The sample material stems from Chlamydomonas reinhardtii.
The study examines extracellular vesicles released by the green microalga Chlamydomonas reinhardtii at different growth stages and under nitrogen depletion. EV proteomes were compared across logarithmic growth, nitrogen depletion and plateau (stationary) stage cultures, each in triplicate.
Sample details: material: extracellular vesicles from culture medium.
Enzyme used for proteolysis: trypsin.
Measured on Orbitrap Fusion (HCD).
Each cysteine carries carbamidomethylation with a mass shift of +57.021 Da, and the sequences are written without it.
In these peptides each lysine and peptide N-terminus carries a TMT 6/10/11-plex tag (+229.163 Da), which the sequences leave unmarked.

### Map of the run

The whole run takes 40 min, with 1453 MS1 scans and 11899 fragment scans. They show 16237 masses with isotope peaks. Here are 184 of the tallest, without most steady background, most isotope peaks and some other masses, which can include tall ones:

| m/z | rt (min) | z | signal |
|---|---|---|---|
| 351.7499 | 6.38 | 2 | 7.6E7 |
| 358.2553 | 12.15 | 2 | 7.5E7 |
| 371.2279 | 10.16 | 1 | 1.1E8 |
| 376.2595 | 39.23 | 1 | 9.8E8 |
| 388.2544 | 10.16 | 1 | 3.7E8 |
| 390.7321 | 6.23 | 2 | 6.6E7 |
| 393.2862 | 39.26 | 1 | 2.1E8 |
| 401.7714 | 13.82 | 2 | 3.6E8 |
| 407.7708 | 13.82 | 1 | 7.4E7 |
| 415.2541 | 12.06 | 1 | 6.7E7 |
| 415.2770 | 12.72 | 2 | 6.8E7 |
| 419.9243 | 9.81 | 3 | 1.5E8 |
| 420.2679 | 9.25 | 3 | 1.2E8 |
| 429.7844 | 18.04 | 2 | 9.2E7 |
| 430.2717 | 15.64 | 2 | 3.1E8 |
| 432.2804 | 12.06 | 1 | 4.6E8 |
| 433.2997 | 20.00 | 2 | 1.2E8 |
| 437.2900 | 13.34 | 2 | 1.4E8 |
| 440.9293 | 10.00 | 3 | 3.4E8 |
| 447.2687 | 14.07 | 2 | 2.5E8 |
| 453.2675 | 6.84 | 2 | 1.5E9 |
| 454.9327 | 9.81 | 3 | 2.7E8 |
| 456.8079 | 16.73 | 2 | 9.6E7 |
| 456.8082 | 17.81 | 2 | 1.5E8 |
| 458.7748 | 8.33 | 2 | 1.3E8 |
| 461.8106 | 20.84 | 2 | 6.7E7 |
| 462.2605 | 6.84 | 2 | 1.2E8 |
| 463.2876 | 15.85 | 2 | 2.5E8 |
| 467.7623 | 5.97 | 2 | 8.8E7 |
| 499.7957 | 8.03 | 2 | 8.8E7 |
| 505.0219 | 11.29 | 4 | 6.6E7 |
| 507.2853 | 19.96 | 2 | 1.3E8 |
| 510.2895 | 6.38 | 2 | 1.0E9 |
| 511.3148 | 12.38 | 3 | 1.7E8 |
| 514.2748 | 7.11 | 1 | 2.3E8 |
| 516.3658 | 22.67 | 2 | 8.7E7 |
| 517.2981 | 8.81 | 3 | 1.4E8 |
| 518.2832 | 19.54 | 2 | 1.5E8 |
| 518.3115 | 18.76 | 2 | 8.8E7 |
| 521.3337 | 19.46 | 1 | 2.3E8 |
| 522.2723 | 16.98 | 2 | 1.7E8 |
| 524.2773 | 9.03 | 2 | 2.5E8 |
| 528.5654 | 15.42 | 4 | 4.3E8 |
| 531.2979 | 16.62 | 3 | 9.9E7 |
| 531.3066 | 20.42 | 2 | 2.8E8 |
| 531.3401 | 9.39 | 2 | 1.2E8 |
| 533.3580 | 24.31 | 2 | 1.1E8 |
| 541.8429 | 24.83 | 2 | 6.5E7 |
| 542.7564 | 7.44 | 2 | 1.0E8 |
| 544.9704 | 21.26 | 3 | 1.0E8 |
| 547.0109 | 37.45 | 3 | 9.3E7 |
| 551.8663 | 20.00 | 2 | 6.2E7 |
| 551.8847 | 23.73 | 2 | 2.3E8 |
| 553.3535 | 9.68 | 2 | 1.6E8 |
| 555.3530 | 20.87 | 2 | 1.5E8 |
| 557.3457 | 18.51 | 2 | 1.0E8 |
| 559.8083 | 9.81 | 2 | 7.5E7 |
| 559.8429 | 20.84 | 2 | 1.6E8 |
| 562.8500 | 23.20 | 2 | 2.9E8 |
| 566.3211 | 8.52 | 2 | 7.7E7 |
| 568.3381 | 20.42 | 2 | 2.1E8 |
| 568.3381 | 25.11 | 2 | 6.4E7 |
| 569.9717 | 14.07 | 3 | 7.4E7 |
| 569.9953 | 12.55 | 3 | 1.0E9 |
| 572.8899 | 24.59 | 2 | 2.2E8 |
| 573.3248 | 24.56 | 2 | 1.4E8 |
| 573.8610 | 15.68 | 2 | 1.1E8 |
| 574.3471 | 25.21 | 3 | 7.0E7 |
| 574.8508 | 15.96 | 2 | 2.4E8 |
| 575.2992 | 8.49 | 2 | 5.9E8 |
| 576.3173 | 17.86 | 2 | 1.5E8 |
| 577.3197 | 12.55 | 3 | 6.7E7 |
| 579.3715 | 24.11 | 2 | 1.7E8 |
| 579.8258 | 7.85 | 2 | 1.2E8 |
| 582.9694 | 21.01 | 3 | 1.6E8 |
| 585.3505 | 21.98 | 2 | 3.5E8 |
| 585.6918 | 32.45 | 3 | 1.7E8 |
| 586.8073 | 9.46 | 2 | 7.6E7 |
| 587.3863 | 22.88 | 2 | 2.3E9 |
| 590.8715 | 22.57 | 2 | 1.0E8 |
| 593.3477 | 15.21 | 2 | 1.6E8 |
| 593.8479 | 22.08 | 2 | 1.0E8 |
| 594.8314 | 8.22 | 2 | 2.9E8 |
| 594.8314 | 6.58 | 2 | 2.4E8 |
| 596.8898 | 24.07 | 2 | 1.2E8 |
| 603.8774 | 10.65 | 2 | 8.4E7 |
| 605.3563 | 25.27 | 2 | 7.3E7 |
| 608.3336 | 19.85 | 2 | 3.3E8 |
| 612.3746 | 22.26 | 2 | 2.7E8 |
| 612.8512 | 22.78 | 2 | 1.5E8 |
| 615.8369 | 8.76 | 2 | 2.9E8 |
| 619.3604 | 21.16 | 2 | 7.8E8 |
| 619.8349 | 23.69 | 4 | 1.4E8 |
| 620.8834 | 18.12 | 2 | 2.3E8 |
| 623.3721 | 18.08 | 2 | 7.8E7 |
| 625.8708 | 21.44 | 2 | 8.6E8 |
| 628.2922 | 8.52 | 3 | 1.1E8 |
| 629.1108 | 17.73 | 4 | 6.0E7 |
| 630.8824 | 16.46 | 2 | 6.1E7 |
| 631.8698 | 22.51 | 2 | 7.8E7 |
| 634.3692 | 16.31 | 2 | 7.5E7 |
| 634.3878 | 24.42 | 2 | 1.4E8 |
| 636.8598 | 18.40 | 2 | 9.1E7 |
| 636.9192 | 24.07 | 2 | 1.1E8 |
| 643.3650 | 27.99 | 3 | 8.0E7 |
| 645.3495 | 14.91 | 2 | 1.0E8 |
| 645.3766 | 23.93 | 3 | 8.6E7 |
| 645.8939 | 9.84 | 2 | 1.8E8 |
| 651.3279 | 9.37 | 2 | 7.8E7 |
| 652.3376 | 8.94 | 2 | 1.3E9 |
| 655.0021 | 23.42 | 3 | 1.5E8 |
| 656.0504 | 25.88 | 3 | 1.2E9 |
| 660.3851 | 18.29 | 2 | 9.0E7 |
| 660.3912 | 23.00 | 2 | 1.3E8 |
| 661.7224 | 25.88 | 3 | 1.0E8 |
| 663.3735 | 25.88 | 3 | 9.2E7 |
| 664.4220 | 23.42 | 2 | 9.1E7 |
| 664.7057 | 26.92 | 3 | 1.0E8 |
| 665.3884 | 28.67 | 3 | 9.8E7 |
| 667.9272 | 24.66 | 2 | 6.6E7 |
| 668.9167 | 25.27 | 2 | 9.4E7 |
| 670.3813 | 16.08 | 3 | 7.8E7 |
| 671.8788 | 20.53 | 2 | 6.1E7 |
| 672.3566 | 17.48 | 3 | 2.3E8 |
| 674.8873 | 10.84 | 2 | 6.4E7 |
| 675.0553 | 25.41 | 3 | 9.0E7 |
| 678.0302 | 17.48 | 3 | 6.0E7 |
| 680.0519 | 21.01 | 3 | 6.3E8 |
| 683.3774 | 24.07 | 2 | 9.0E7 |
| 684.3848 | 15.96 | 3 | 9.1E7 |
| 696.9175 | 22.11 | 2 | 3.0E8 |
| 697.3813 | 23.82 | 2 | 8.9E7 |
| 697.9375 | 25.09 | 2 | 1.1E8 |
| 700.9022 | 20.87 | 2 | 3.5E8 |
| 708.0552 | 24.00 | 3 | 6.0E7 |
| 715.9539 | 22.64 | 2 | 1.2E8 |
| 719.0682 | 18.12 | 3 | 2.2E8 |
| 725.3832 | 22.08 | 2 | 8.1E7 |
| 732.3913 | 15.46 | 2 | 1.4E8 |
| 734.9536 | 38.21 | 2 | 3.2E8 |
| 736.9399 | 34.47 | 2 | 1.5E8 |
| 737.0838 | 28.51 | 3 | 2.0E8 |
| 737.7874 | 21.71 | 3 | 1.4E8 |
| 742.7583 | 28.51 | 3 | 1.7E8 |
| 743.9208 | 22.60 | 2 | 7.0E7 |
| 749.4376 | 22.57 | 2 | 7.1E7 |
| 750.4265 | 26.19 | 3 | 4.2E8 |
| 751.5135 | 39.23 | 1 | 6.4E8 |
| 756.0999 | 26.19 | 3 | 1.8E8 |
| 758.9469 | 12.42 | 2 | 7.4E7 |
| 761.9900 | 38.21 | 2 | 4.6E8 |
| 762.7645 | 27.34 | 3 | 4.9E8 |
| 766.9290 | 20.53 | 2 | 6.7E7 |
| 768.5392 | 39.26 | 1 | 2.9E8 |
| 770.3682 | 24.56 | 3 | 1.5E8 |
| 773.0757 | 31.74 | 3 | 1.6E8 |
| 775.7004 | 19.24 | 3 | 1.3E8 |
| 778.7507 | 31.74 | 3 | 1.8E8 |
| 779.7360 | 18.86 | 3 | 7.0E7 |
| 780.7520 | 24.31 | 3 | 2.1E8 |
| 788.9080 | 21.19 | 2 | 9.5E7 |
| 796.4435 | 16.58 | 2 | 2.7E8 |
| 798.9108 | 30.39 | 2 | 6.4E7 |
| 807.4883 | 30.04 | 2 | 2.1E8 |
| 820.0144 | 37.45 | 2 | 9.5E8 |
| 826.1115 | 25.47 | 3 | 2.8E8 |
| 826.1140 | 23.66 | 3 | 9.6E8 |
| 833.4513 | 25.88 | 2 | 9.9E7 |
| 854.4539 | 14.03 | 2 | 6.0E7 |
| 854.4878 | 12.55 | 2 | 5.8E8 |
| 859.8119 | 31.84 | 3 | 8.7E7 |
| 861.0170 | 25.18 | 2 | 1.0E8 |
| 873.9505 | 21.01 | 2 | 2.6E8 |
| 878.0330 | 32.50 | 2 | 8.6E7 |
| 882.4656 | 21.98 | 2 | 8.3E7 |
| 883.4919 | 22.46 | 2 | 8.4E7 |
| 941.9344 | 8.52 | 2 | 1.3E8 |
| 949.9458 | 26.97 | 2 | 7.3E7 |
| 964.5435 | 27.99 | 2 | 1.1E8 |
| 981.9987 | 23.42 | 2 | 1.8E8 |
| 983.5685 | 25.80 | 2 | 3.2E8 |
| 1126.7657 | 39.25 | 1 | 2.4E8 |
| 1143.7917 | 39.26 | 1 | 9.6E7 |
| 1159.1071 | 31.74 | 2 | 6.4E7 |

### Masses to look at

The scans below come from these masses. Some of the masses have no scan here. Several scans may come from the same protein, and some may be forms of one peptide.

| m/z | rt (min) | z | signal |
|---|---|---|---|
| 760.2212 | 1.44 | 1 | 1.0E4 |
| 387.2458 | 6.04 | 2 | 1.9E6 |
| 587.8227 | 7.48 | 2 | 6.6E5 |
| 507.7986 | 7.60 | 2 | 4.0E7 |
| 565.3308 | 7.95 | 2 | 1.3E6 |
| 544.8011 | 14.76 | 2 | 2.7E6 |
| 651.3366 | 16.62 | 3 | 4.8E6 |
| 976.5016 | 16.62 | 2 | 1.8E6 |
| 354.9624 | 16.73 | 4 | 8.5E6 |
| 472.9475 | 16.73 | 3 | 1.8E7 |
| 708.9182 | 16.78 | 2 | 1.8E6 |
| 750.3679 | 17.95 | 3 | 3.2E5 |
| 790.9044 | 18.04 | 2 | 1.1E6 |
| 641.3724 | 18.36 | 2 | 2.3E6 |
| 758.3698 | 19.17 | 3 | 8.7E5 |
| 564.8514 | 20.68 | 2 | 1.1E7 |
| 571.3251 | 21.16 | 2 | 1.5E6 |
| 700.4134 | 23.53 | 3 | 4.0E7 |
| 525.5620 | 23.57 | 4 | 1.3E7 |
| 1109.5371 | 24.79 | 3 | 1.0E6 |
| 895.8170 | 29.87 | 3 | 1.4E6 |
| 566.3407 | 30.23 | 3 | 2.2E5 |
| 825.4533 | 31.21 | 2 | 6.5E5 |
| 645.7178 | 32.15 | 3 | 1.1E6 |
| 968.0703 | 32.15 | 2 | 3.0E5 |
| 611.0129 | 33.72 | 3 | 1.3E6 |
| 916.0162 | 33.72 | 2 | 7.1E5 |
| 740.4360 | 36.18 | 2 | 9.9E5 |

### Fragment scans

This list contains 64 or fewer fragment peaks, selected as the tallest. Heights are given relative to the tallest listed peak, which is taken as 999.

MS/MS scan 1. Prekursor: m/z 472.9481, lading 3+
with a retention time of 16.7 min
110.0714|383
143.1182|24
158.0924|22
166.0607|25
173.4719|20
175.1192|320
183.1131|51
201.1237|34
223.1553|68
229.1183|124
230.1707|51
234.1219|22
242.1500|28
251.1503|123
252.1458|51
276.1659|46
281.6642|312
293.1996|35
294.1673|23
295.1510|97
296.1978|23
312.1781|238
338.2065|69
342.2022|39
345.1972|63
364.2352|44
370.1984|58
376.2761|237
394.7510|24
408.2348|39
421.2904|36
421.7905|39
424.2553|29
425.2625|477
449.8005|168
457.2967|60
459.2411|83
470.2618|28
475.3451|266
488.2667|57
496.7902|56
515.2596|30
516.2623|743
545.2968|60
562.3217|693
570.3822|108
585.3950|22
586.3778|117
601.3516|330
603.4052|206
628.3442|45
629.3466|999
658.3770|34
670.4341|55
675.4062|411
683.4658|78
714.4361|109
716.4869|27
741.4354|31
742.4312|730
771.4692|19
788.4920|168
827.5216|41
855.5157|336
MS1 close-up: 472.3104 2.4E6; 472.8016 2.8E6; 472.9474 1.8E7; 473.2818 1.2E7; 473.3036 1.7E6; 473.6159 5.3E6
Fragment ions: y1 = 175.1192, y2 = 312.1781, y3 = 425.2625, y4 = 562.3217, y4^2+ = 281.6642, y5 = 675.4062, y5^2+ = 338.2065, y6 = 788.4920, y6^2+ = 394.7510, b1 = 345.1972, b2 = 459.2411, b3 = 516.2623, b4 = 629.3466, b5 = 742.4312, b6 = 855.5157, b7^2+ = 496.7902, y1-NH3 = 158.0924, y2-H2O = 294.1673, y2-NH3 = 295.1510, y3-NH3 = 408.2348, y4-NH3 = 545.2968, y5-NH3 = 658.3770, y6-NH3 = 771.4692, a3 = 488.2667, a4 = 601.3516, a5 = 714.4361, a6 = 827.5216, LH-CO internal = 223.1553, LH internal = 251.1503, LLH internal = 364.2352, imm(H) = 110.0714, whole tag = 230.1707
Call: DNGLLLHIHR
Reliability: secure, 99%
From: Ribulose bisphosphate carboxylase large chain (rbcL, P00877)

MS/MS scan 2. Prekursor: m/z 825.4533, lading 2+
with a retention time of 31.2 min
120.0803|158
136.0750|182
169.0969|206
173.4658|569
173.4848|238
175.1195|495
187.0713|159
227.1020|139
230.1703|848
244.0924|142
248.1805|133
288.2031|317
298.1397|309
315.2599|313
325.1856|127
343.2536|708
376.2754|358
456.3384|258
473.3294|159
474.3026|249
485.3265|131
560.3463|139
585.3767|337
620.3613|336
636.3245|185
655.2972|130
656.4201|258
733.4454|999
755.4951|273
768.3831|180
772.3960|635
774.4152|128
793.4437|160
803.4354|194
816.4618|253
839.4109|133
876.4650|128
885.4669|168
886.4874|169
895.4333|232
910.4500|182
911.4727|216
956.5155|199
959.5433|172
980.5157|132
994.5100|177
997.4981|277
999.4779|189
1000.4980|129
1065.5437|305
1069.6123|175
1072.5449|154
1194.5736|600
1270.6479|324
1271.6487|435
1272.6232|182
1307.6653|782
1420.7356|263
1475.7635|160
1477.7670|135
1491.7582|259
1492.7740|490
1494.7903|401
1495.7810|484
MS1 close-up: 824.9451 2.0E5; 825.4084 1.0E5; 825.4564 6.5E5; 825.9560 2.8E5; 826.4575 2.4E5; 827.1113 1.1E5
Fragment ions: y1 = 175.1195, y8 = 895.4333, y9 = 994.5100, y10 = 1065.5437, y11 = 1194.5736, y12 = 1307.6653, b1 = 343.2536, b2 = 456.3384, b3 = 585.3767, b4 = 656.4201, b5 = 755.4951, a1 = 315.2599, precursor-H2O^2+ = 816.4618, imm(F) = 120.0803, whole tag = 230.1703
Call: LIEAVTSAANFER
Reliability: probable, 90%
From: Suppressor of forked domain-containing protein (CHLRE_16g670300v5, A0A2K3CUA0)

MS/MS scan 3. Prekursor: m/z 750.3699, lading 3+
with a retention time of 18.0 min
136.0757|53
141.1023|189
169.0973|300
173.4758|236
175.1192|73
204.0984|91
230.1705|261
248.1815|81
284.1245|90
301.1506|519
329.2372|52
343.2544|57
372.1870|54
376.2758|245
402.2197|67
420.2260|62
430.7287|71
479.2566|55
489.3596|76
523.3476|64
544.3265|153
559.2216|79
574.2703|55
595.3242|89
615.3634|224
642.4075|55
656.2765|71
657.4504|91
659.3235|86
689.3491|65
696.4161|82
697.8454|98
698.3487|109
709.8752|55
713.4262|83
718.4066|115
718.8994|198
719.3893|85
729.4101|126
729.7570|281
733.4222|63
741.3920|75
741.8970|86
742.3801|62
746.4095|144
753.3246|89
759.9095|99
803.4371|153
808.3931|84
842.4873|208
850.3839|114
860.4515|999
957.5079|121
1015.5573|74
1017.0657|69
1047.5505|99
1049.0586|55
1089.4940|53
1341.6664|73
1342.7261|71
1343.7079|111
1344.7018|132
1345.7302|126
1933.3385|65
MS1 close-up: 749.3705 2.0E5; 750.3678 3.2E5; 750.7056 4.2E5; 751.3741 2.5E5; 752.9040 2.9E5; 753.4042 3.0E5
Fragment ions: y2 = 204.0984, y3 = 301.1506, y4 = 372.1870, b4 = 544.3265, b5 = 615.3634, b6 = 746.4095, b7 = 803.4371, b8 = 860.4515, b9 = 957.5079, y3-NH3 = 284.1245, PPPQ internal = 420.2260, PQAM(+15.99)D internal = 559.2216, PPQAM(+15.99)D internal = 656.2765, whole tag = 230.1705
Call: GSAVAMGGPPPPQAM(+15.99)DPAAPAN
Reliability: favoured, 70%
From: Detergent resistant membrane protein-2 (Q1ALD6), if the peptide is right

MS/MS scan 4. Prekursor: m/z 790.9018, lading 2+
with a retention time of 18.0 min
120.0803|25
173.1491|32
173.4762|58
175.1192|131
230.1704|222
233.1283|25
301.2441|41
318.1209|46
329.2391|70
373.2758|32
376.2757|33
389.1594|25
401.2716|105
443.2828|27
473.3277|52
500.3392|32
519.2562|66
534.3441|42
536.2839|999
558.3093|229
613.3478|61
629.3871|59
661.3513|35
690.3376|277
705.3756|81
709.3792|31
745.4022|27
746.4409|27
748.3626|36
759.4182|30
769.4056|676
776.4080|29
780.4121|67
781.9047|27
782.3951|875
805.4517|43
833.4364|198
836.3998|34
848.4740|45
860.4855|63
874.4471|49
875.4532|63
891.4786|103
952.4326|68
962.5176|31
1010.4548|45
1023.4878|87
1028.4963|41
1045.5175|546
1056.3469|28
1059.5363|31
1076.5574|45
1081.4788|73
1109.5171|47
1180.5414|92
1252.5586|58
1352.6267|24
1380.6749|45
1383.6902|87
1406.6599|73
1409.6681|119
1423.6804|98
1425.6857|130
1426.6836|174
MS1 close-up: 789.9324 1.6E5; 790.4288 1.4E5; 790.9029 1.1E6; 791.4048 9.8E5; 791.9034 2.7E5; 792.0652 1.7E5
Fragment ions: y1 = 175.1192, y4 = 536.2839, y6 = 748.3626, y8 = 1023.4878, y10 = 1252.5586, b1 = 329.2391, b2 = 443.2828, b3 = 558.3093, b4 = 705.3756, b5 = 833.4364, b7 = 1045.5175, y4-NH3 = 519.2562, b7-NH3 = 1028.4963, a1 = 301.2441, imm(F) = 120.0803, whole tag = 230.1704
Call: VNDFQPDPYTR
Reliability: secure, 99%
From: Uncharacterized protein (CHLRE_06g289000v5, A0A2K3DQ51)

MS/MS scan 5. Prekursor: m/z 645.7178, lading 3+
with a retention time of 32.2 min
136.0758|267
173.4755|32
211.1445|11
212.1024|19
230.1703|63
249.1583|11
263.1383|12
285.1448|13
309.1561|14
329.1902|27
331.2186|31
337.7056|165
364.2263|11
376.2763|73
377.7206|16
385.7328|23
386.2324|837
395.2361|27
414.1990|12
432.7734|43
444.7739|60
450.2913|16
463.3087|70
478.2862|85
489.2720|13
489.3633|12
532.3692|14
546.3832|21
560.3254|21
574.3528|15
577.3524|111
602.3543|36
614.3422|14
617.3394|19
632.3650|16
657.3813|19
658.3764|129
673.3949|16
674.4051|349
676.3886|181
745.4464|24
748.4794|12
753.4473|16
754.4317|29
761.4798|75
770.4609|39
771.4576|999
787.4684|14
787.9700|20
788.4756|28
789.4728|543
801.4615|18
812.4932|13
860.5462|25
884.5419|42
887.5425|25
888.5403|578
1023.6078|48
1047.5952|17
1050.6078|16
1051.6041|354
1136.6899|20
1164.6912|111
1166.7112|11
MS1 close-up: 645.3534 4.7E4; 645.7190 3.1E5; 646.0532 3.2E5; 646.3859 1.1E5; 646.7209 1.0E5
Fragment ions: y1 = 376.2763, y2 = 463.3087, y3 = 577.3524, y4 = 674.4051, y4^2+ = 337.7056, y5 = 771.4576, y5^2+ = 386.2324, y6 = 884.5419, b1 = 331.2186, b2 = 478.2862, b4 = 676.3886, b5 = 789.4728, b6 = 888.5403, b7 = 1051.6041, b8 = 1164.6912, y3-NH3 = 560.3254, y4-NH3 = 657.3813, y4-NH3^2+ = 329.1902, y5-H2O = 753.4473, y5-NH3 = 754.4317, y5-NH3^2+ = 377.7206, b4-H2O = 658.3764, a2 = 450.2913, a5 = 761.4798, a6 = 860.5462, a7 = 1023.6078, a8 = 1136.6899, LP internal = 211.1445, PN internal = 212.1024, VY internal = 263.1383, PPN internal = 309.1561, imm(Y) = 136.0758, whole tag = 230.1703
Call: TFPTIVYLPPNSK
Reliability: secure, 99%
From: Uncharacterized protein (CHLRE_12g517150v5, A8J6A7)
Further peaks fit a co-eluting peptide: MQLPLTSNLGTVNCATTGIK/4 at m/z 645.11, with b2 = 489.2720, y2 = 489.3633, y3 = 546.3832, b3 = 602.3543, y5 = 748.4794, b5 = 812.4932

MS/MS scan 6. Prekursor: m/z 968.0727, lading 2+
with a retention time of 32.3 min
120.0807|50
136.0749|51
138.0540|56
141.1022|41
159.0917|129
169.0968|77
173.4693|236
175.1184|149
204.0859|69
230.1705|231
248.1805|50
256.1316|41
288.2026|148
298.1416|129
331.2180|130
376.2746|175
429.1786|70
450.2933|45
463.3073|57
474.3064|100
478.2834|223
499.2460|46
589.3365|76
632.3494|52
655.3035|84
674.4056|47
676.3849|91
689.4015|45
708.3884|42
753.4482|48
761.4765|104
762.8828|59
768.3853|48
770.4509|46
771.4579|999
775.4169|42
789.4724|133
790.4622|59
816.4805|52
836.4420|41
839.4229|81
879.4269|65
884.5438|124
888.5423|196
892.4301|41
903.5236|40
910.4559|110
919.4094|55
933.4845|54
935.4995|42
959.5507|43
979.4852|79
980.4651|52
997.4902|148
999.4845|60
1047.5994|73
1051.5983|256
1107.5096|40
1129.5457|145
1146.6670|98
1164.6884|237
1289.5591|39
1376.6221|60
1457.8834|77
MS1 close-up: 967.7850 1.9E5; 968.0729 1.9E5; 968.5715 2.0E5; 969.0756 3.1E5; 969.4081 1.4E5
The same neutral mass as scan 5, in a different charge state and at about the same time. Recurring here: that scan's b6, b7, b8, y1, y2, y4, y5 and y6.
Fragment ions: y1 = 376.2746, y2 = 463.3073, y4 = 674.4056, y5 = 771.4579, y6 = 884.5438, y7 = 1047.5994, y8 = 1146.6670, y11 = 1457.8834, b1 = 331.2180, b2 = 478.2834, b4 = 676.3849, b5 = 789.4724, b6 = 888.5423, b7 = 1051.5983, b8 = 1164.6884, y5-H2O = 753.4482, a2 = 450.2933, a5 = 761.4765, precursor-NH3^2+ = 959.5507, imm(F) = 120.0807, imm(Y) = 136.0749, whole tag = 230.1705
Call: TFPTIVYLPPNSK
Reliability: secure, 99%
From: Uncharacterized protein (CHLRE_12g517150v5, A8J6A7)

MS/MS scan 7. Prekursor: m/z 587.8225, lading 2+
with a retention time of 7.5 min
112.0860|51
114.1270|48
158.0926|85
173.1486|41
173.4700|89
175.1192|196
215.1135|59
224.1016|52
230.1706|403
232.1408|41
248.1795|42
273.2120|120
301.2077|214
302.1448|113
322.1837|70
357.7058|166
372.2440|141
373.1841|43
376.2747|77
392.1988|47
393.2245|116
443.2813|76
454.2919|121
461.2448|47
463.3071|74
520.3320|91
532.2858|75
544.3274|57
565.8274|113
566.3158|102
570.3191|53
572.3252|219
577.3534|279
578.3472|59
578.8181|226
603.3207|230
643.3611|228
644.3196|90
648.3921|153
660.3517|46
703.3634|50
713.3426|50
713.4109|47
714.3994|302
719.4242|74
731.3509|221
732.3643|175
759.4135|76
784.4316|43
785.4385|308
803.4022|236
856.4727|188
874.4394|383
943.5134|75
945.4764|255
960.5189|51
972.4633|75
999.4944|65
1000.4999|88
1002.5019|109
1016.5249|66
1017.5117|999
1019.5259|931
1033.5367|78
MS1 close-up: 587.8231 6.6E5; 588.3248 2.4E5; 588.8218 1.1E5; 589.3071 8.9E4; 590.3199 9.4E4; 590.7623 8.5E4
Fragment ions: y1 = 175.1192, y2 = 232.1408, y5 = 461.2448, y6 = 532.2858, y7 = 603.3207, y8 = 732.3643, y9 = 803.4022, y10 = 874.4394, b1 = 301.2077, b2 = 372.2440, b3 = 443.2813, b4 = 572.3252, b5 = 643.3611, b6 = 714.3994, b7 = 785.4385, b8 = 856.4727, b9 = 943.5134, y1-NH3 = 158.0926, y2-NH3 = 215.1135, y3-NH3 = 302.1448, y4-NH3 = 373.1841, a1 = 273.2120, a4 = 544.3274, precursor-H2O^2+ = 578.8181, imm(R-NH3) = 112.0860, whole tag = 230.1706
Call: AAAEAAAASGR
Reliability: secure, 99%
From: Small-subunit processome Utp12 domain-containing protein (CHLRE_12g538500v5, A0A2K3D5C1)

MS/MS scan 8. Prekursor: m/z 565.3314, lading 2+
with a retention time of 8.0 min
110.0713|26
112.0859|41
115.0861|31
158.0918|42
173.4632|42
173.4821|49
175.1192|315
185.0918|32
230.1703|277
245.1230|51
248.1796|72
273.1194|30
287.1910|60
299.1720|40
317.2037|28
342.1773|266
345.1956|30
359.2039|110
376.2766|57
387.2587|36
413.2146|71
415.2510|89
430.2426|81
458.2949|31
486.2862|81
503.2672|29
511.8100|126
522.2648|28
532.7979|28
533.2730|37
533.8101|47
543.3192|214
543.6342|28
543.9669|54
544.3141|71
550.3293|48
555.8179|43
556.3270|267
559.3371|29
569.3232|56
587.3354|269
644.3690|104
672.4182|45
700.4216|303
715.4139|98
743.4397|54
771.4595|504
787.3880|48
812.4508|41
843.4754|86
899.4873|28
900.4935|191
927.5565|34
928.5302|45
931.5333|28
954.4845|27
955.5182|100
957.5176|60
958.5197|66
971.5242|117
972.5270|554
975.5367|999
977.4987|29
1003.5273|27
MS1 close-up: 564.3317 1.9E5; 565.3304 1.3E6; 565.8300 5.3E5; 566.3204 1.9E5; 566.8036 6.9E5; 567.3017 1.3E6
Fragment ions: y1 = 175.1192, y3 = 359.2039, y4 = 430.2426, y5 = 543.3192, y6 = 644.3690, y7 = 715.4139, y8 = 843.4754, b1 = 287.1910, b2 = 415.2510, b3 = 486.2862, b4 = 587.3354, b5 = 700.4216, b6 = 771.4595, y1-NH3 = 158.0918, y2-NH3 = 245.1230, y3-NH3 = 342.1773, y4-NH3 = 413.2146, b4-H2O = 569.3232, a2 = 387.2587, a3 = 458.2949, a4 = 559.3371, precursor-H2O^2+ = 556.3270, PS internal = 185.0918, imm(R-NH3) = 112.0859, whole tag = 230.1703
Call: GQATIAPSR
Reliability: secure, 99%
From: Fatty acid photodecarboxylase, chloroplastic (FAP, A8JHB7)

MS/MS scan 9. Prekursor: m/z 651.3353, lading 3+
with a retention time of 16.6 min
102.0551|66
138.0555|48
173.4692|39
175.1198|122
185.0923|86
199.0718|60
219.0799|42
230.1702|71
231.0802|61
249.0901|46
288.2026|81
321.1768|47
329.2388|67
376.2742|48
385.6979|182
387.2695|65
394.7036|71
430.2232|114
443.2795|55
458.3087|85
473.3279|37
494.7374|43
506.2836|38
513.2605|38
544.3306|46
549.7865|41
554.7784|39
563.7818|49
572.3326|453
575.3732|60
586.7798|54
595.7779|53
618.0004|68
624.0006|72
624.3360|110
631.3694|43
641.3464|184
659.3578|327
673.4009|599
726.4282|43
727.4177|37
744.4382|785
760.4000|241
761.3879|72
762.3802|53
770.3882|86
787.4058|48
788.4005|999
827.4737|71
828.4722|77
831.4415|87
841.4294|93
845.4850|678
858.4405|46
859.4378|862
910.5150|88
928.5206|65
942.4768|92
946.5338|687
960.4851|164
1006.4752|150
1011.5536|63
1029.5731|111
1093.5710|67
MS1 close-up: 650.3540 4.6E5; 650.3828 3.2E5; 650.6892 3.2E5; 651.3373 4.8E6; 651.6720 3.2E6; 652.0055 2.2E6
Fragment ions: y1 = 175.1198, y2 = 288.2026, y3 = 387.2695, y4 = 458.3087, y6 = 673.4009, y7 = 744.4382, y8 = 845.4850, y9 = 946.5338, y10 = 1093.5710, b1 = 329.2388, b3 = 443.2795, b5 = 659.3578, b6 = 788.4005, b7 = 859.4378, b8 = 1006.4752, y7-H2O = 726.4282, y7-NH3 = 727.4177, y8-H2O = 827.4737, y9-H2O = 928.5206, y10-CH4SO = 1029.5731, b5-H2O = 641.3464, b6-H2O = 770.3882, b7-H2O = 841.4294, b8-CH4SO = 942.4768, a7 = 831.4415, AM(+15.99) internal = 219.0799, M(+15.99)T-H2O internal = 231.0802, M(+15.99)T internal = 249.0901, imm(E) = 102.0551, whole tag = 230.1702
Call: VGGESEAM(+15.99)TTATNAVLR
Reliability: secure, 99%
From: Uncharacterized protein (CHLRE_17g708350v5, A8IR86)

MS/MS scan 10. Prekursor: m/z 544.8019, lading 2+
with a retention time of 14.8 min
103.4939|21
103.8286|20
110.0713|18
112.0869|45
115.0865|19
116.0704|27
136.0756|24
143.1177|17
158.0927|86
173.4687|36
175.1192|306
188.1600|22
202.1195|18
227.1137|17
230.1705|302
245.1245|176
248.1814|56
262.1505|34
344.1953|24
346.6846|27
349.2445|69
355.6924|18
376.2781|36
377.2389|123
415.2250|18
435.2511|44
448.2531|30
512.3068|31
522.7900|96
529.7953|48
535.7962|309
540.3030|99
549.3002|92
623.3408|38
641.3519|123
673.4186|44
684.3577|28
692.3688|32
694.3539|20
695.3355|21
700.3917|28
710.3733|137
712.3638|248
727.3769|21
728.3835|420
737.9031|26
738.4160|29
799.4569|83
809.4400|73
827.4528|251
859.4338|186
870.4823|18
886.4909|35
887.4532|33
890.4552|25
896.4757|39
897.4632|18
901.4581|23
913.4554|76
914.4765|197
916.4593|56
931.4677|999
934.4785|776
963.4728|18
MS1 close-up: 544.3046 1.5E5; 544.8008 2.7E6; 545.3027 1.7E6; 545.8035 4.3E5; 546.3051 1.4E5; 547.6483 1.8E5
Fragment ions: y1 = 175.1192, y2 = 262.1505, y4 = 448.2531, y5 = 549.3002, y6 = 712.3638, b1 = 377.2389, b2 = 540.3030, b3 = 641.3519, b4 = 728.3835, b5 = 827.4528, b6 = 914.4765, y1-NH3 = 158.0927, y2-NH3 = 245.1245, y3-NH3 = 344.1953, y6-H2O = 694.3539, y6-NH3 = 695.3355, b3-H2O = 623.3408, b4-H2O = 710.3733, b5-H2O = 809.4400, b6-H2O = 896.4757, a1 = 349.2445, a2 = 512.3068, a4 = 700.3917, a5 = 799.4569, a6 = 886.4909, precursor-H2O^2+ = 535.7962, imm(R-NH3) = 112.0869, imm(Y) = 136.0756, whole tag = 230.1705
Call: FYTSVSR
Reliability: secure, 99%
From: malate dehydrogenase (NADP(+)) (NADP-mdh, Q9FNS5)

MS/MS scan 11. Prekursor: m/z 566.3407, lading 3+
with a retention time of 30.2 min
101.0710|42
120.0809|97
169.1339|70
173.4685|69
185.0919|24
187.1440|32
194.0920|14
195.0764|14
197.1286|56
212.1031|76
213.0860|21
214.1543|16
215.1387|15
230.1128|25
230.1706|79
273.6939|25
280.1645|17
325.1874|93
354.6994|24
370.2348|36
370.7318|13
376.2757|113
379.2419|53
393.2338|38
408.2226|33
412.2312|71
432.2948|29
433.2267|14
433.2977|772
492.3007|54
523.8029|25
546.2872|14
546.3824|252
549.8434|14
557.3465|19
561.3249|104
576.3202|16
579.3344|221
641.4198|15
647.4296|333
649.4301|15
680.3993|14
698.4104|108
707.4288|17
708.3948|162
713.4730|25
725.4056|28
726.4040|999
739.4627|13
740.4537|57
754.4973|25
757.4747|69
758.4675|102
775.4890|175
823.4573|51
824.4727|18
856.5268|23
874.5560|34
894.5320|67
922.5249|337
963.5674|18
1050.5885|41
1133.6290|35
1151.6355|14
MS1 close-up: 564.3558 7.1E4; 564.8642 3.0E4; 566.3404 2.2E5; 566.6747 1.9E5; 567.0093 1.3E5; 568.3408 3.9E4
Fragment ions: y1 = 376.2757, y2 = 433.2977, y3 = 546.3824, y3^2+ = 273.6939, y4 = 647.4296, y5 = 775.4890, y6 = 874.5560, b1 = 393.2338, b2 = 492.3007, b3 = 579.3344, b4 = 726.4040, b5 = 823.4573, b6 = 922.5249, b7 = 1050.5885, b8 = 1151.6355, y5-H2O = 757.4747, y5-NH3 = 758.4675, y5-H2O^2+ = 379.2419, b3-H2O = 561.3249, b4-H2O = 708.3948, b8-H2O = 1133.6290, a4 = 698.4104, a6 = 894.5320, PV-CO internal = 169.1339, TL-CO internal = 187.1440, PV internal = 197.1286, QT-H2O internal = 212.1031, TL internal = 215.1387, QT internal = 230.1128, PVQ internal = 325.1874, imm(Q) = 101.0710, imm(F) = 120.0809, whole tag = 230.1706
Call: YVSFPVQTLGK
Reliability: secure, 99%
From: Uncharacterized protein (CHLRE_06g260100v5, A0A2K3DML1)

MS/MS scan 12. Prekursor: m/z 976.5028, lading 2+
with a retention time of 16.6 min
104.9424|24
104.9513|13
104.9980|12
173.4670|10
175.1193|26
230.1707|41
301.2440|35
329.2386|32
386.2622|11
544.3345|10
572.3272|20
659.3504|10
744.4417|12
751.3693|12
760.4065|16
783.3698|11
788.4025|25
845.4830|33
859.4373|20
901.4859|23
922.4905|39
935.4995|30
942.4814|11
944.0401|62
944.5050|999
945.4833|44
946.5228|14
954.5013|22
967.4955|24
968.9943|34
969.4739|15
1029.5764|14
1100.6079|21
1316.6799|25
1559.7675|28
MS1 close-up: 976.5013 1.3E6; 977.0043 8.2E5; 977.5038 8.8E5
Same neutral mass as scan 9, in a different charge state and at about the same time. Shared peaks include scan 9's b1, b5, b6, b7, y1, y7, y8 and y9.
Fragment ions: y1 = 175.1193, y7 = 744.4417, y8 = 845.4830, y9 = 946.5228, b1 = 329.2386, b2 = 386.2622, b4 = 572.3272, b5 = 659.3504, b6 = 788.4025, b7 = 859.4373, y10-CH4SO = 1029.5764, y11-CH4SO = 1100.6079, y13-CH4SO = 1316.6799, y16-CH4SO = 1559.7675, a1 = 301.2440, a4 = 544.3345, a6 = 760.4065, precursor-CH4SO^2+ = 944.5050, precursor-H2O^2+ = 967.4955, whole tag = 230.1707
Call: VGGESEAM(+15.99)TTATNAVLR
Reliability: probable, 90%
From: Uncharacterized protein (CHLRE_17g708350v5, A8IR86)

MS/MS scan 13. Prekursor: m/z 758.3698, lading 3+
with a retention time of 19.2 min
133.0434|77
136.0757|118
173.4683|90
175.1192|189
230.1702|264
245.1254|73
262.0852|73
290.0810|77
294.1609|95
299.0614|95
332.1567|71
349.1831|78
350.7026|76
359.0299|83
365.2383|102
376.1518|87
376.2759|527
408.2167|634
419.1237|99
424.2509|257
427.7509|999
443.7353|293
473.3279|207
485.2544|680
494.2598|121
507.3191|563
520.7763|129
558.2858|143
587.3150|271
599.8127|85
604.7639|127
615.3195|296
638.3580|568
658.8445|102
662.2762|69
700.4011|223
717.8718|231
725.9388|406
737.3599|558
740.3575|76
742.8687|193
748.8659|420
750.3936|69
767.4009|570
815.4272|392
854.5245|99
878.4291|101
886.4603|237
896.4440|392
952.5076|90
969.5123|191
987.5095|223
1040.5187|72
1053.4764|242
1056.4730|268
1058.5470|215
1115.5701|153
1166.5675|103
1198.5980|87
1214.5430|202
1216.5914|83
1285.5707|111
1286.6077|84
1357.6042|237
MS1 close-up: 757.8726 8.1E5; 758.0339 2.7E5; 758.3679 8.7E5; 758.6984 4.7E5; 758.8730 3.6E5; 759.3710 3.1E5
Fragment ions: y1 = 376.2759, y2 = 507.3191, y3 = 638.3580, y4 = 767.4009, y5 = 896.4440, y6 = 1056.4730, y8 = 1214.5430, y9 = 1285.5707, b2 = 424.2509, b3 = 587.3150, b3^2+ = 294.1609, b4 = 700.4011, b4^2+ = 350.7026, b5 = 815.4272, b5^2+ = 408.2167, b6 = 886.4603, b6^2+ = 443.7353, b7 = 987.5095, b7^2+ = 494.2598, b8 = 1058.5470, b9 = 1115.5701, b9^2+ = 558.2858, y5-H2O = 878.4291, b7-H2O^2+ = 485.2544, b8-H2O^2+ = 520.7763, b10-H2O = 1198.5980, b10-H2O^2+ = 599.8127, TC internal = 262.0852, CE internal = 290.0810, CEE internal = 419.1237, imm(C(cam)) = 133.0434, imm(Y) = 136.0757, whole tag = 230.1702
Call: GHYLN(+0.98)ATAGTCEEMMK at M+1
Reliability: probable, 90%
From: Ribulose bisphosphate carboxylase large chain (rbcL, P00877)

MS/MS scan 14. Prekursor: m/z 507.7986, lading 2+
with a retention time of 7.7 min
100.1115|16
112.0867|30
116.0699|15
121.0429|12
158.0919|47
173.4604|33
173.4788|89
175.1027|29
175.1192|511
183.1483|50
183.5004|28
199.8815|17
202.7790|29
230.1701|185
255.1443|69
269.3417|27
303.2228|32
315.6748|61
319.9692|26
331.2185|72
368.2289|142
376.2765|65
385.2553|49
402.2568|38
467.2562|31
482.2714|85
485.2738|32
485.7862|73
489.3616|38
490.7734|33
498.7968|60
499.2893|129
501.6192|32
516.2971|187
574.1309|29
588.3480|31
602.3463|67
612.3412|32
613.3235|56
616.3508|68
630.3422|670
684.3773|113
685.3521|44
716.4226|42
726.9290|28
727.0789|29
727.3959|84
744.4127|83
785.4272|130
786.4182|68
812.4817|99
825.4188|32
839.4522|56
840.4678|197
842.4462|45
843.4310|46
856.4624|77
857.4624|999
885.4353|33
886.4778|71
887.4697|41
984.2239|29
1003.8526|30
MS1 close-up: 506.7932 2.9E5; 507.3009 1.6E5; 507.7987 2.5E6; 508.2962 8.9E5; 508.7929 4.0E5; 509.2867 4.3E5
Fragment ions: y1 = 175.1192, y3 = 385.2553, y6 = 684.3773, b1 = 331.2185, b2 = 402.2568, b3 = 516.2971, b4 = 630.3422, b5 = 727.3959, b6 = 840.4678, y1-NH3 = 158.0919, y3-NH3 = 368.2289, y4-NH3 = 482.2714, b4-NH3 = 613.3235, a1 = 303.2228, a4 = 602.3463, a6 = 812.4817, precursor-H2O^2+ = 498.7968, imm(R-NH3) = 112.0867, whole tag = 230.1701
Call: TANNPIR
Reliability: favoured, 75%
From: CHRD domain-containing protein (CHLRE_12g533100v5, A0A2K3D4Y5), if the peptide is right

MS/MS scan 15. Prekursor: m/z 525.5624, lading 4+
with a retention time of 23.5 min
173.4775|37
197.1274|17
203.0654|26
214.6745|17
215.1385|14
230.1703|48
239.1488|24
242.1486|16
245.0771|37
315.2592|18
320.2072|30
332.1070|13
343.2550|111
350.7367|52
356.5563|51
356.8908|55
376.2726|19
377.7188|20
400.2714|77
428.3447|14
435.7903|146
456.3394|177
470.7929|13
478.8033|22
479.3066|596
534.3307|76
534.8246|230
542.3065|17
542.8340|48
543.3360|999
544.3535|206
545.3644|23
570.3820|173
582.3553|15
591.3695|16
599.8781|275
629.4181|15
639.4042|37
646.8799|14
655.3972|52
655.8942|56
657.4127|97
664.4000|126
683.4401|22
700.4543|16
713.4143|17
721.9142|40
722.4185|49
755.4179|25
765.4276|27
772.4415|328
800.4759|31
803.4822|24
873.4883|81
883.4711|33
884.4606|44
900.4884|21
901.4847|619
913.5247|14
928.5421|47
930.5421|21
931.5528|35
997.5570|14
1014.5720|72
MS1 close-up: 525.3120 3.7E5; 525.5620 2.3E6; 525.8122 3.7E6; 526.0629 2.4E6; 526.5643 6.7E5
Fragment ions: y1 = 376.2726, y4^2+ = 350.7367, y5^2+ = 400.2714, y6^2+ = 435.7903, y7^2+ = 479.3066, y8^2+ = 543.3360, y9^2+ = 599.8781, y10^2+ = 664.4000, y11^2+ = 721.9142, y12^2+ = 765.4276, b1 = 343.2550, b2 = 456.3394, b3 = 570.3820, b4 = 657.4127, b5 = 772.4415, b6 = 901.4847, b7 = 1014.5720, y4-NH3 = 683.4401, y7-NH3^2+ = 470.7929, y8-H2O^2+ = 534.3307, y8-NH3^2+ = 534.8246, y9-NH3^2+ = 591.3695, y10-H2O^2+ = 655.3972, b4-H2O = 639.4042, b5-NH3 = 755.4179, b6-H2O = 883.4711, b6-NH3 = 884.4606, a1 = 315.2592, a2 = 428.3447, a4 = 629.4181, a6 = 873.4883, SD internal = 203.0654, IQ internal = 242.1486, DE internal = 245.0771, SDE internal = 332.1070, whole tag = 230.1703, y10-H2O^2+ M+1 = 655.8942, y11^2+ M+1 = 722.4185
Call: LINSDEIQSAVRPAK
Reliability: secure, 99%
From: Large ribosomal subunit protein uL4 C-terminal domain-containing protein (CHLRE_09g397697v5, A8J0I0)

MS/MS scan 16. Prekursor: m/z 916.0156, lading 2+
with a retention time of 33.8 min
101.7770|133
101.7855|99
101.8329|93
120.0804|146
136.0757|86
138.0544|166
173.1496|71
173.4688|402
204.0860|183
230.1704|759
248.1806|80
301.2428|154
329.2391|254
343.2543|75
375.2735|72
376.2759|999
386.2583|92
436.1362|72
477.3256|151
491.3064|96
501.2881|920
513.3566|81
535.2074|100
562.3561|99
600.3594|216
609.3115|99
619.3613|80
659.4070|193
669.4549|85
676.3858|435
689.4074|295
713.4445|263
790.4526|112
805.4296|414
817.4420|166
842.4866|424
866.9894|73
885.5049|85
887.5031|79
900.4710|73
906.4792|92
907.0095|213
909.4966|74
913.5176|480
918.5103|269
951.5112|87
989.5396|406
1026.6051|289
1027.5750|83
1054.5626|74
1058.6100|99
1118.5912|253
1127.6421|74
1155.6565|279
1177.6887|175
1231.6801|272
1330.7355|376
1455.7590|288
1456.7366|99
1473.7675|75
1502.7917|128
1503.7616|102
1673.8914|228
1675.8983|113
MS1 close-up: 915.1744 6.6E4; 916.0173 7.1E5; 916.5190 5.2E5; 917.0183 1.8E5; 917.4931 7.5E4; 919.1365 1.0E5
Fragment ions: y1 = 376.2759, y2 = 491.3064, y4 = 619.3613, y5 = 676.3858, y6 = 805.4296, y7 = 918.5103, y8 = 989.5396, y9 = 1118.5912, y10 = 1231.6801, y11 = 1330.7355, y13 = 1502.7917, b1 = 329.2391, b2 = 386.2583, b3 = 501.2881, b4 = 600.3594, b5 = 713.4445, b6 = 842.4866, b7 = 913.5176, b8 = 1026.6051, b9 = 1155.6565, b13 = 1455.7590, a1 = 301.2428, precursor-H2O^2+ = 907.0095, whole tag = 230.1704
Call: VGDVLEAIEGGADK
Reliability: secure, 99%
From: Uncharacterized protein (CHLRE_13g567600v5, A8HRZ4)

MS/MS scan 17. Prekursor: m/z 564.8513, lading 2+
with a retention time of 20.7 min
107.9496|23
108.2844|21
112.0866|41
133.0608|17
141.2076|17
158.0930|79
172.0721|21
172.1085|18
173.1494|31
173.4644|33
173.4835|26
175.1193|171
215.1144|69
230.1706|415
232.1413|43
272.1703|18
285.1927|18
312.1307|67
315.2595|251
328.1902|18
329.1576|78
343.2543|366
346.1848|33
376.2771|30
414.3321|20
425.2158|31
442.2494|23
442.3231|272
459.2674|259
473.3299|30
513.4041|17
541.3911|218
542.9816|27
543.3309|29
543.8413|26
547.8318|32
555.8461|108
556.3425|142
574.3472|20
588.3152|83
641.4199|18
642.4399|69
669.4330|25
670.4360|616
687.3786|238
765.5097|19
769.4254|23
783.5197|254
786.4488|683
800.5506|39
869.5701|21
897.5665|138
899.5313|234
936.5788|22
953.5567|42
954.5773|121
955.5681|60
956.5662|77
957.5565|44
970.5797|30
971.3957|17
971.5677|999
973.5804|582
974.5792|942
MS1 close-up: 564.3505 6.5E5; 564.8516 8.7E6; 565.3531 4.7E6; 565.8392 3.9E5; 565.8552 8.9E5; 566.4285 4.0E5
Fragment ions: y1 = 175.1193, y2 = 232.1413, y3 = 346.1848, y4 = 459.2674, y5 = 588.3152, y6 = 687.3786, y7 = 786.4488, b1 = 343.2543, b2 = 442.3231, b3 = 541.3911, b4 = 670.4360, b5 = 783.5197, b6 = 897.5665, b7 = 954.5773, y1-NH3 = 158.0930, y2-NH3 = 215.1144, y3-NH3 = 329.1576, y7-NH3 = 769.4254, b5-H2O = 765.5097, b7-H2O = 936.5788, a1 = 315.2595, a2 = 414.3321, a3 = 513.4041, a4 = 642.4399, a6 = 869.5701, precursor-H2O^2+ = 555.8461, precursor-NH3^2+ = 556.3425, NG internal = 172.0721, VVE internal = 328.1902, imm(R-NH3) = 112.0866, whole tag = 230.1706
Call: IVVELNGR
Reliability: secure, 99%
From: Uncharacterized protein (CHLRE_05g234637v5, A8JE07)

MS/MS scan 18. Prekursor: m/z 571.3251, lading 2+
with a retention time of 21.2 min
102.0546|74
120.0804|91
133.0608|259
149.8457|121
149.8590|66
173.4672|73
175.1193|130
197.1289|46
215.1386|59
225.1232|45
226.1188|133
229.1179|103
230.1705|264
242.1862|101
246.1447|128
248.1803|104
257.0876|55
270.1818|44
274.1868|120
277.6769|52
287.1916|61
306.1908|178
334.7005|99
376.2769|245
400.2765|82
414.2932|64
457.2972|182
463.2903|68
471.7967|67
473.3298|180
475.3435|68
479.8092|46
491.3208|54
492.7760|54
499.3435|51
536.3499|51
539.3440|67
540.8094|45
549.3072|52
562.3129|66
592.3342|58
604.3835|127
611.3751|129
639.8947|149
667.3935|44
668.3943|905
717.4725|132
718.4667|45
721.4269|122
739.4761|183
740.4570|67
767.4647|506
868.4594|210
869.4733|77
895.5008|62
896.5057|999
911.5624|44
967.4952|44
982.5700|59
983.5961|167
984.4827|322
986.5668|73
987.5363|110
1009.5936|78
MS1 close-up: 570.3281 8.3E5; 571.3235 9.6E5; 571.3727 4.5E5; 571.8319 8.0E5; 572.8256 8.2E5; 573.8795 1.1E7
Fragment ions: none
Call: unknown

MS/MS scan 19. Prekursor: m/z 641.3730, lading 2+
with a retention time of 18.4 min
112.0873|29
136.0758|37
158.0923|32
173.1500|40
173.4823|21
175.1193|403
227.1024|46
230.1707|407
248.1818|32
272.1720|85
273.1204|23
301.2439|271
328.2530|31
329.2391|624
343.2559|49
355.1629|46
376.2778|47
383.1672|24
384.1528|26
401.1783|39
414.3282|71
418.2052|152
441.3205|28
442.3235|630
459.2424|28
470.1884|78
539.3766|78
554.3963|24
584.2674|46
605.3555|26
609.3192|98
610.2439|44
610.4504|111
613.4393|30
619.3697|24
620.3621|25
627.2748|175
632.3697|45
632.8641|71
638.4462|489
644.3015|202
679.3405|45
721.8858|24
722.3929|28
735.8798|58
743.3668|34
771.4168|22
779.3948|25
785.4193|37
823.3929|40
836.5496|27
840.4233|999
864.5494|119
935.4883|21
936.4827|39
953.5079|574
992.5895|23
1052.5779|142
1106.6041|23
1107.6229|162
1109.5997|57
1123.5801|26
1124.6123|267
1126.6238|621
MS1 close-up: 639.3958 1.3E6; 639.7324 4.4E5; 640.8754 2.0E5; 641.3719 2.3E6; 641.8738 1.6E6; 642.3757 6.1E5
Fragment ions: y1 = 175.1193, y3 = 418.2052, y5 = 644.3015, y6 = 743.3668, y7 = 840.4233, y8 = 953.5079, b1 = 329.2391, b2 = 442.3235, b3 = 539.3766, b4 = 638.4462, b6 = 864.5494, b8 = 1107.6229, y1-NH3 = 158.0923, y2-NH3 = 273.1204, y3-NH3 = 401.1783, y5-NH3 = 627.2748, y7-NH3 = 823.3929, y8-H2O = 935.4883, y8-NH3 = 936.4827, a1 = 301.2439, a2 = 414.3282, a4 = 610.4504, a6 = 836.5496, precursor-H2O^2+ = 632.3697, precursor-NH3^2+ = 632.8641, PE internal = 227.1024, PEQ internal = 355.1629, PEQD internal = 470.1884, imm(R-NH3) = 112.0873, whole tag = 230.1707
Call: VLPVPEQDR
Reliability: secure, 99%
From: CREG-like beta-barrel domain-containing protein (CHLRE_10g440700v5, A0A2K3DAH2)

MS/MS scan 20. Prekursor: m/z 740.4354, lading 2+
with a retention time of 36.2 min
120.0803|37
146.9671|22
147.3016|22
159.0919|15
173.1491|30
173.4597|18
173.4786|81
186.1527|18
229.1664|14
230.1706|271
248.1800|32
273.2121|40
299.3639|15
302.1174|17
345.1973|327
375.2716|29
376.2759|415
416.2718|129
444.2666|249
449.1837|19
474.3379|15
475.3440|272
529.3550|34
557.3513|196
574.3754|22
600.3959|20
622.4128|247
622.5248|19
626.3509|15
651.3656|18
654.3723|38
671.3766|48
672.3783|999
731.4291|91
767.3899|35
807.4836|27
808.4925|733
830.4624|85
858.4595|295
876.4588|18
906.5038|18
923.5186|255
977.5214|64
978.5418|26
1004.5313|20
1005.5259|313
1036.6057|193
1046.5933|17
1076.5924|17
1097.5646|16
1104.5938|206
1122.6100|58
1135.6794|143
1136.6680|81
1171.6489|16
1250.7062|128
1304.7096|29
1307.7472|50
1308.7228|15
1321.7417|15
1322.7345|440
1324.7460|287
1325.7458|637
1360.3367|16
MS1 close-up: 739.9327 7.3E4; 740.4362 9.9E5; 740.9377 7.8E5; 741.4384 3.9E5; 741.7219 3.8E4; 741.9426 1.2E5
Fragment ions: y1 = 376.2759, y2 = 475.3440, y3 = 622.4128, y4 = 808.4925, y5 = 923.5186, y6 = 1036.6057, y7 = 1135.6794, b1 = 345.1973, b2 = 444.2666, b3 = 557.3513, b4 = 672.3783, b5 = 858.4595, b6 = 1005.5259, b7 = 1104.5938, b4-H2O = 654.3723, a2 = 416.2718, a3 = 529.3550, a5 = 830.4624, a7 = 1076.5924, precursor-H2O^2+ = 731.4291, DWF internal = 449.1837, imm(F) = 120.0803, imm(W) = 159.0919, whole tag = 230.1706
Call: DVLDWFVK
Reliability: secure, 99%
From: Fatty acid photodecarboxylase, chloroplastic (FAP, A8JHB7)

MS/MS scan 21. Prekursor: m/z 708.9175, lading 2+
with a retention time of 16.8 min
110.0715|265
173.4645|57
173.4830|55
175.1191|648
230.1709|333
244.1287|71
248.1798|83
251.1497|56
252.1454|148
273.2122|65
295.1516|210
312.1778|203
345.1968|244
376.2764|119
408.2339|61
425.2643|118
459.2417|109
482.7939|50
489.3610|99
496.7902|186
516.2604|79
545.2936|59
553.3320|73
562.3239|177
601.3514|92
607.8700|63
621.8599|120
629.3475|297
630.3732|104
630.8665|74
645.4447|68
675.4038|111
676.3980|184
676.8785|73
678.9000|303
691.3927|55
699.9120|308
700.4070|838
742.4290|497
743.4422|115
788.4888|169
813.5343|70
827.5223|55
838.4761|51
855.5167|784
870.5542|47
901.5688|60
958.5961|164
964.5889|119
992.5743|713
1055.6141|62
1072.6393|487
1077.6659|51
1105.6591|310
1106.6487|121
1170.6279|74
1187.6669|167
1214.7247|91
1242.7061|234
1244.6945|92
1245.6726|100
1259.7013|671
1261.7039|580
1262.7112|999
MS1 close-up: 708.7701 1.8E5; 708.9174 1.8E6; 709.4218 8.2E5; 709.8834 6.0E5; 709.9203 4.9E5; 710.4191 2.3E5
The same neutral mass as scan 1, at another charge and at about the same time. The peaks in common include that scan's b6, b7^2+, y1, y2, y3, y4, y5 and y6.
Fragment ions: y1 = 175.1191, y2 = 312.1778, y3 = 425.2643, y4 = 562.3239, y5 = 675.4038, y6 = 788.4888, y7 = 901.5688, y8 = 958.5961, y9 = 1072.6393, b1 = 345.1968, b2 = 459.2417, b3 = 516.2604, b4 = 629.3475, b5 = 742.4290, b6 = 855.5167, b7 = 992.5743, b7^2+ = 496.7902, b8 = 1105.6591, b8^2+ = 553.3320, b9 = 1242.7061, b9^2+ = 621.8599, y2-NH3 = 295.1516, y3-NH3 = 408.2339, y4-NH3 = 545.2936, y9-NH3 = 1055.6141, a4 = 601.3514, a6 = 827.5223, a8 = 1077.6659, a9 = 1214.7247, precursor-H2O^2+ = 699.9120, precursor-NH3^2+ = 700.4070, LH internal = 251.1497, imm(H) = 110.0715, whole tag = 230.1709
Call: DNGLLLHIHR
Reliability: secure, 99%
From: Ribulose bisphosphate carboxylase large chain (rbcL, P00877)

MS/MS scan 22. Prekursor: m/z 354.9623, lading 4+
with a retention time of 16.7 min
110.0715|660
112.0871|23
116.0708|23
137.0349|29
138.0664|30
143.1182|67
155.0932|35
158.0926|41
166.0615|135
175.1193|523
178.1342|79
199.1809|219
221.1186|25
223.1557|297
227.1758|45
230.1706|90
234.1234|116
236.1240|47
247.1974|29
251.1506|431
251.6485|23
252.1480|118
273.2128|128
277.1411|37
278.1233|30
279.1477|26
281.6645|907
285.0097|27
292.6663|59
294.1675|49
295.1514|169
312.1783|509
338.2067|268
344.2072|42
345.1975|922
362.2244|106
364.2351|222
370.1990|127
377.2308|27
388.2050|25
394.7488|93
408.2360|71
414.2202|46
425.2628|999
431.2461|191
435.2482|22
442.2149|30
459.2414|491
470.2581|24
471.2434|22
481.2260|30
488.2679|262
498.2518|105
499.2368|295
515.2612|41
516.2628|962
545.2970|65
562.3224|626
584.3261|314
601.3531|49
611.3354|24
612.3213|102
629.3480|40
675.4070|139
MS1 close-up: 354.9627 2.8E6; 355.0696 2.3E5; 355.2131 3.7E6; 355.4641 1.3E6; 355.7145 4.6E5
Same neutral mass as scan 21, at another charge and at about the same time. Shared peaks include that scan's b2, b3, b4, y1, y2, y3, y4 and y5.
Fragment ions: y1 = 175.1193, y2 = 312.1783, y3 = 425.2628, y4 = 562.3224, y4^2+ = 281.6645, y5 = 675.4070, y5^2+ = 338.2067, y6^2+ = 394.7488, b1 = 345.1975, b2 = 459.2414, b3 = 516.2628, b4 = 629.3480, y1-NH3 = 158.0926, y2-H2O = 294.1675, y2-NH3 = 295.1514, y3-NH3 = 408.2360, y4-NH3 = 545.2970, b2-NH3 = 442.2149, b3-H2O = 498.2518, b3-NH3 = 499.2368, b4-H2O = 611.3354, b4-NH3 = 612.3213, a2 = 431.2461, a3 = 488.2679, a4 = 601.3531, LL-CO internal = 199.1809, LH-CO internal = 223.1557, LL internal = 227.1758, LH internal = 251.1506, LLH internal = 364.2351, imm(H) = 110.0715, imm(R-NH3) = 112.0871, whole tag = 230.1706
Call: DNGLLLHIHR
Reliability: secure, 99%
From: Ribulose bisphosphate carboxylase large chain (rbcL, P00877)

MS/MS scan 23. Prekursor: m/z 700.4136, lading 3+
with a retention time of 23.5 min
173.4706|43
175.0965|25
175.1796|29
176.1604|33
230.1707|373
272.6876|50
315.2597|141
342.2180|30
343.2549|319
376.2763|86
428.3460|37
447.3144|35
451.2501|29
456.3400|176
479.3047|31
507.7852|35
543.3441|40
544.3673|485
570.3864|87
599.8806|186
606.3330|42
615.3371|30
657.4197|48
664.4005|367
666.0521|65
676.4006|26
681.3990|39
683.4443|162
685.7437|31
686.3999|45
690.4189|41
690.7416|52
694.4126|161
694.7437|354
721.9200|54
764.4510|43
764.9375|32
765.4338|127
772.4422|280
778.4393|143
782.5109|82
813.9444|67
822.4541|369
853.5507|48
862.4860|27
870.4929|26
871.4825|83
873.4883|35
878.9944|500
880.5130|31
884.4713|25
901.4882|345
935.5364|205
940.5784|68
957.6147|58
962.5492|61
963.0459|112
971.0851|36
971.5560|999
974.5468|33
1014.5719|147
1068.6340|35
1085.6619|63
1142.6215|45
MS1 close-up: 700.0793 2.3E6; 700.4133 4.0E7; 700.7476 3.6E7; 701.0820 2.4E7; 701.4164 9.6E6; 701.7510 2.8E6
Same neutral mass as scan 15, in a different charge state and at about the same time. Shared peaks include scan 15's b7, y1, y7^2+, y8^2+, y9^2+, y10^2+, y11^2+ and y12^2+.
Fragment ions: y1 = 376.2763, y2 = 447.3144, y3 = 544.3673, y3^2+ = 272.6876, y7 = 957.6147, y7^2+ = 479.3047, y8 = 1085.6619, y8^2+ = 543.3441, y9^2+ = 599.8806, y10^2+ = 664.4005, y11^2+ = 721.9200, y12^2+ = 765.4338, y13^2+ = 822.4541, y14^2+ = 878.9944, b1 = 343.2549, b2 = 456.3400, b3 = 570.3864, b4 = 657.4197, b5 = 772.4422, b6 = 901.4882, b7 = 1014.5719, b8 = 1142.6215, b12^2+ = 778.4393, b14^2+ = 862.4860, y4-NH3 = 683.4443, y5-NH3 = 782.5109, y6-NH3 = 853.5507, y7-NH3 = 940.5784, y8-NH3 = 1068.6340, y13-NH3^2+ = 813.9444, y14-NH3^2+ = 870.4929, b6-NH3 = 884.4713, a1 = 315.2597, a2 = 428.3460, a6 = 873.4883, precursor-H2O^3+ = 694.4126, precursor-NH3^3+ = 694.7437, whole tag = 230.1707
Call: LINSDEIQSAVRPAK
Reliability: secure, 99%
From: Large ribosomal subunit protein uL4 C-terminal domain-containing protein (CHLRE_09g397697v5, A8J0I0)

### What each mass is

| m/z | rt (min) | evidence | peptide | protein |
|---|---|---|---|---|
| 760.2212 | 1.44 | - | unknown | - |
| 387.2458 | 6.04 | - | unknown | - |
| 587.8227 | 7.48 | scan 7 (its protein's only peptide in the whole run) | AAAEAAAASGR | Small-subunit processome Utp12 domain-containing protein (A0A2K3D5C1) (rests on one peptide) |
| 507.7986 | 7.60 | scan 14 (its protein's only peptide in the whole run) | TANNPIR (uncertain) | CHRD domain-containing protein (A0A2K3D4Y5), if the peptide is right (rests on one peptide) |
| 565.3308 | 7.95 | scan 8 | GQATIAPSR | FAP |
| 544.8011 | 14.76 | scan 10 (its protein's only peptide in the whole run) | FYTSVSR | NADP-mdh (rests on one peptide) |
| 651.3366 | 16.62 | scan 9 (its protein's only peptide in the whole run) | VGGESEAM(+15.99)TTATNAVLR | Uncharacterized protein (A8IR86) (rests on one peptide) |
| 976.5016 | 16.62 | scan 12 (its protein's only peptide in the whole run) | VGGESEAM(+15.99)TTATNAVLR | Uncharacterized protein (A8IR86) (rests on one peptide) |
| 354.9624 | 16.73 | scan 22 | DNGLLLHIHR | rbcL |
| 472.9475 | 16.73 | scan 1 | DNGLLLHIHR | rbcL |
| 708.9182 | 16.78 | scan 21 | DNGLLLHIHR | rbcL |
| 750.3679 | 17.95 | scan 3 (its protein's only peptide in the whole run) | GSAVAMGGPPPPQAM(+15.99)DPAAPAN (uncertain) | Detergent resistant membrane protein-2 (Q1ALD6), if the peptide is right (rests on one peptide) |
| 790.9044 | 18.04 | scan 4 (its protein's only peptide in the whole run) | VNDFQPDPYTR | Uncharacterized protein (A0A2K3DQ51) (rests on one peptide) |
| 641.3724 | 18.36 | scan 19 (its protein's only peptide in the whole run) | VLPVPEQDR | CREG-like beta-barrel domain-containing protein (A0A2K3DAH2) (rests on one peptide) |
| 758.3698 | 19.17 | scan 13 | GHYLN(+0.98)ATAGTCEEMMK at M+1 | rbcL |
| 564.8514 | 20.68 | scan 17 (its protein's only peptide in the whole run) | IVVELNGR | Uncharacterized protein (A8JE07) (rests on one peptide) |
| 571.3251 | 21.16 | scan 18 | unknown | - |
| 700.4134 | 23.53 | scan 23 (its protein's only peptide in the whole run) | LINSDEIQSAVRPAK | Large ribosomal subunit protein uL4 C-terminal domain-containing protein (A8J0I0) (rests on one peptide) |
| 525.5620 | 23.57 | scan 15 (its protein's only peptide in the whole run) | LINSDEIQSAVRPAK | Large ribosomal subunit protein uL4 C-terminal domain-containing protein (A8J0I0) (rests on one peptide) |
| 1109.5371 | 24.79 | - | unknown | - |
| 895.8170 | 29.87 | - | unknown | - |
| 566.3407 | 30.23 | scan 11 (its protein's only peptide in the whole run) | YVSFPVQTLGK | Uncharacterized protein (A0A2K3DML1) (rests on one peptide) |
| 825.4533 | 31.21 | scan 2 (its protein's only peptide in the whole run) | LIEAVTSAANFER | Suppressor of forked domain-containing protein (A0A2K3CUA0) (rests on one peptide) |
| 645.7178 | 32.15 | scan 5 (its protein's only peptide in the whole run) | TFPTIVYLPPNSK | Uncharacterized protein (A8J6A7) (rests on one peptide) |
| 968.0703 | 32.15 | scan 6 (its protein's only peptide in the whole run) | TFPTIVYLPPNSK | Uncharacterized protein (A8J6A7) (rests on one peptide) |
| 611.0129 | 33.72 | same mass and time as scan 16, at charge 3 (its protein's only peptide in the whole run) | VGDVLEAIEGGADK | Uncharacterized protein (A8HRZ4) (rests on one peptide) |
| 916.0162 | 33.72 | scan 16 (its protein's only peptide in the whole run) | VGDVLEAIEGGADK | Uncharacterized protein (A8HRZ4) (rests on one peptide) |
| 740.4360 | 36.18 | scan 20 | DVLDWFVK | FAP |

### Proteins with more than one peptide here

- Scans 1, 13, 21 and 22: 2 peptides of Ribulose bisphosphate carboxylase large chain (rbcL, P00877). These scans cover residues 237-252 and 286-295 of its 475 residues.
- Scans 8 and 20: 2 peptides of Fatty acid photodecarboxylase, chloroplastic (FAP, A8JHB7). These scans cover residues 157-164 and 598-606 of its 611 residues.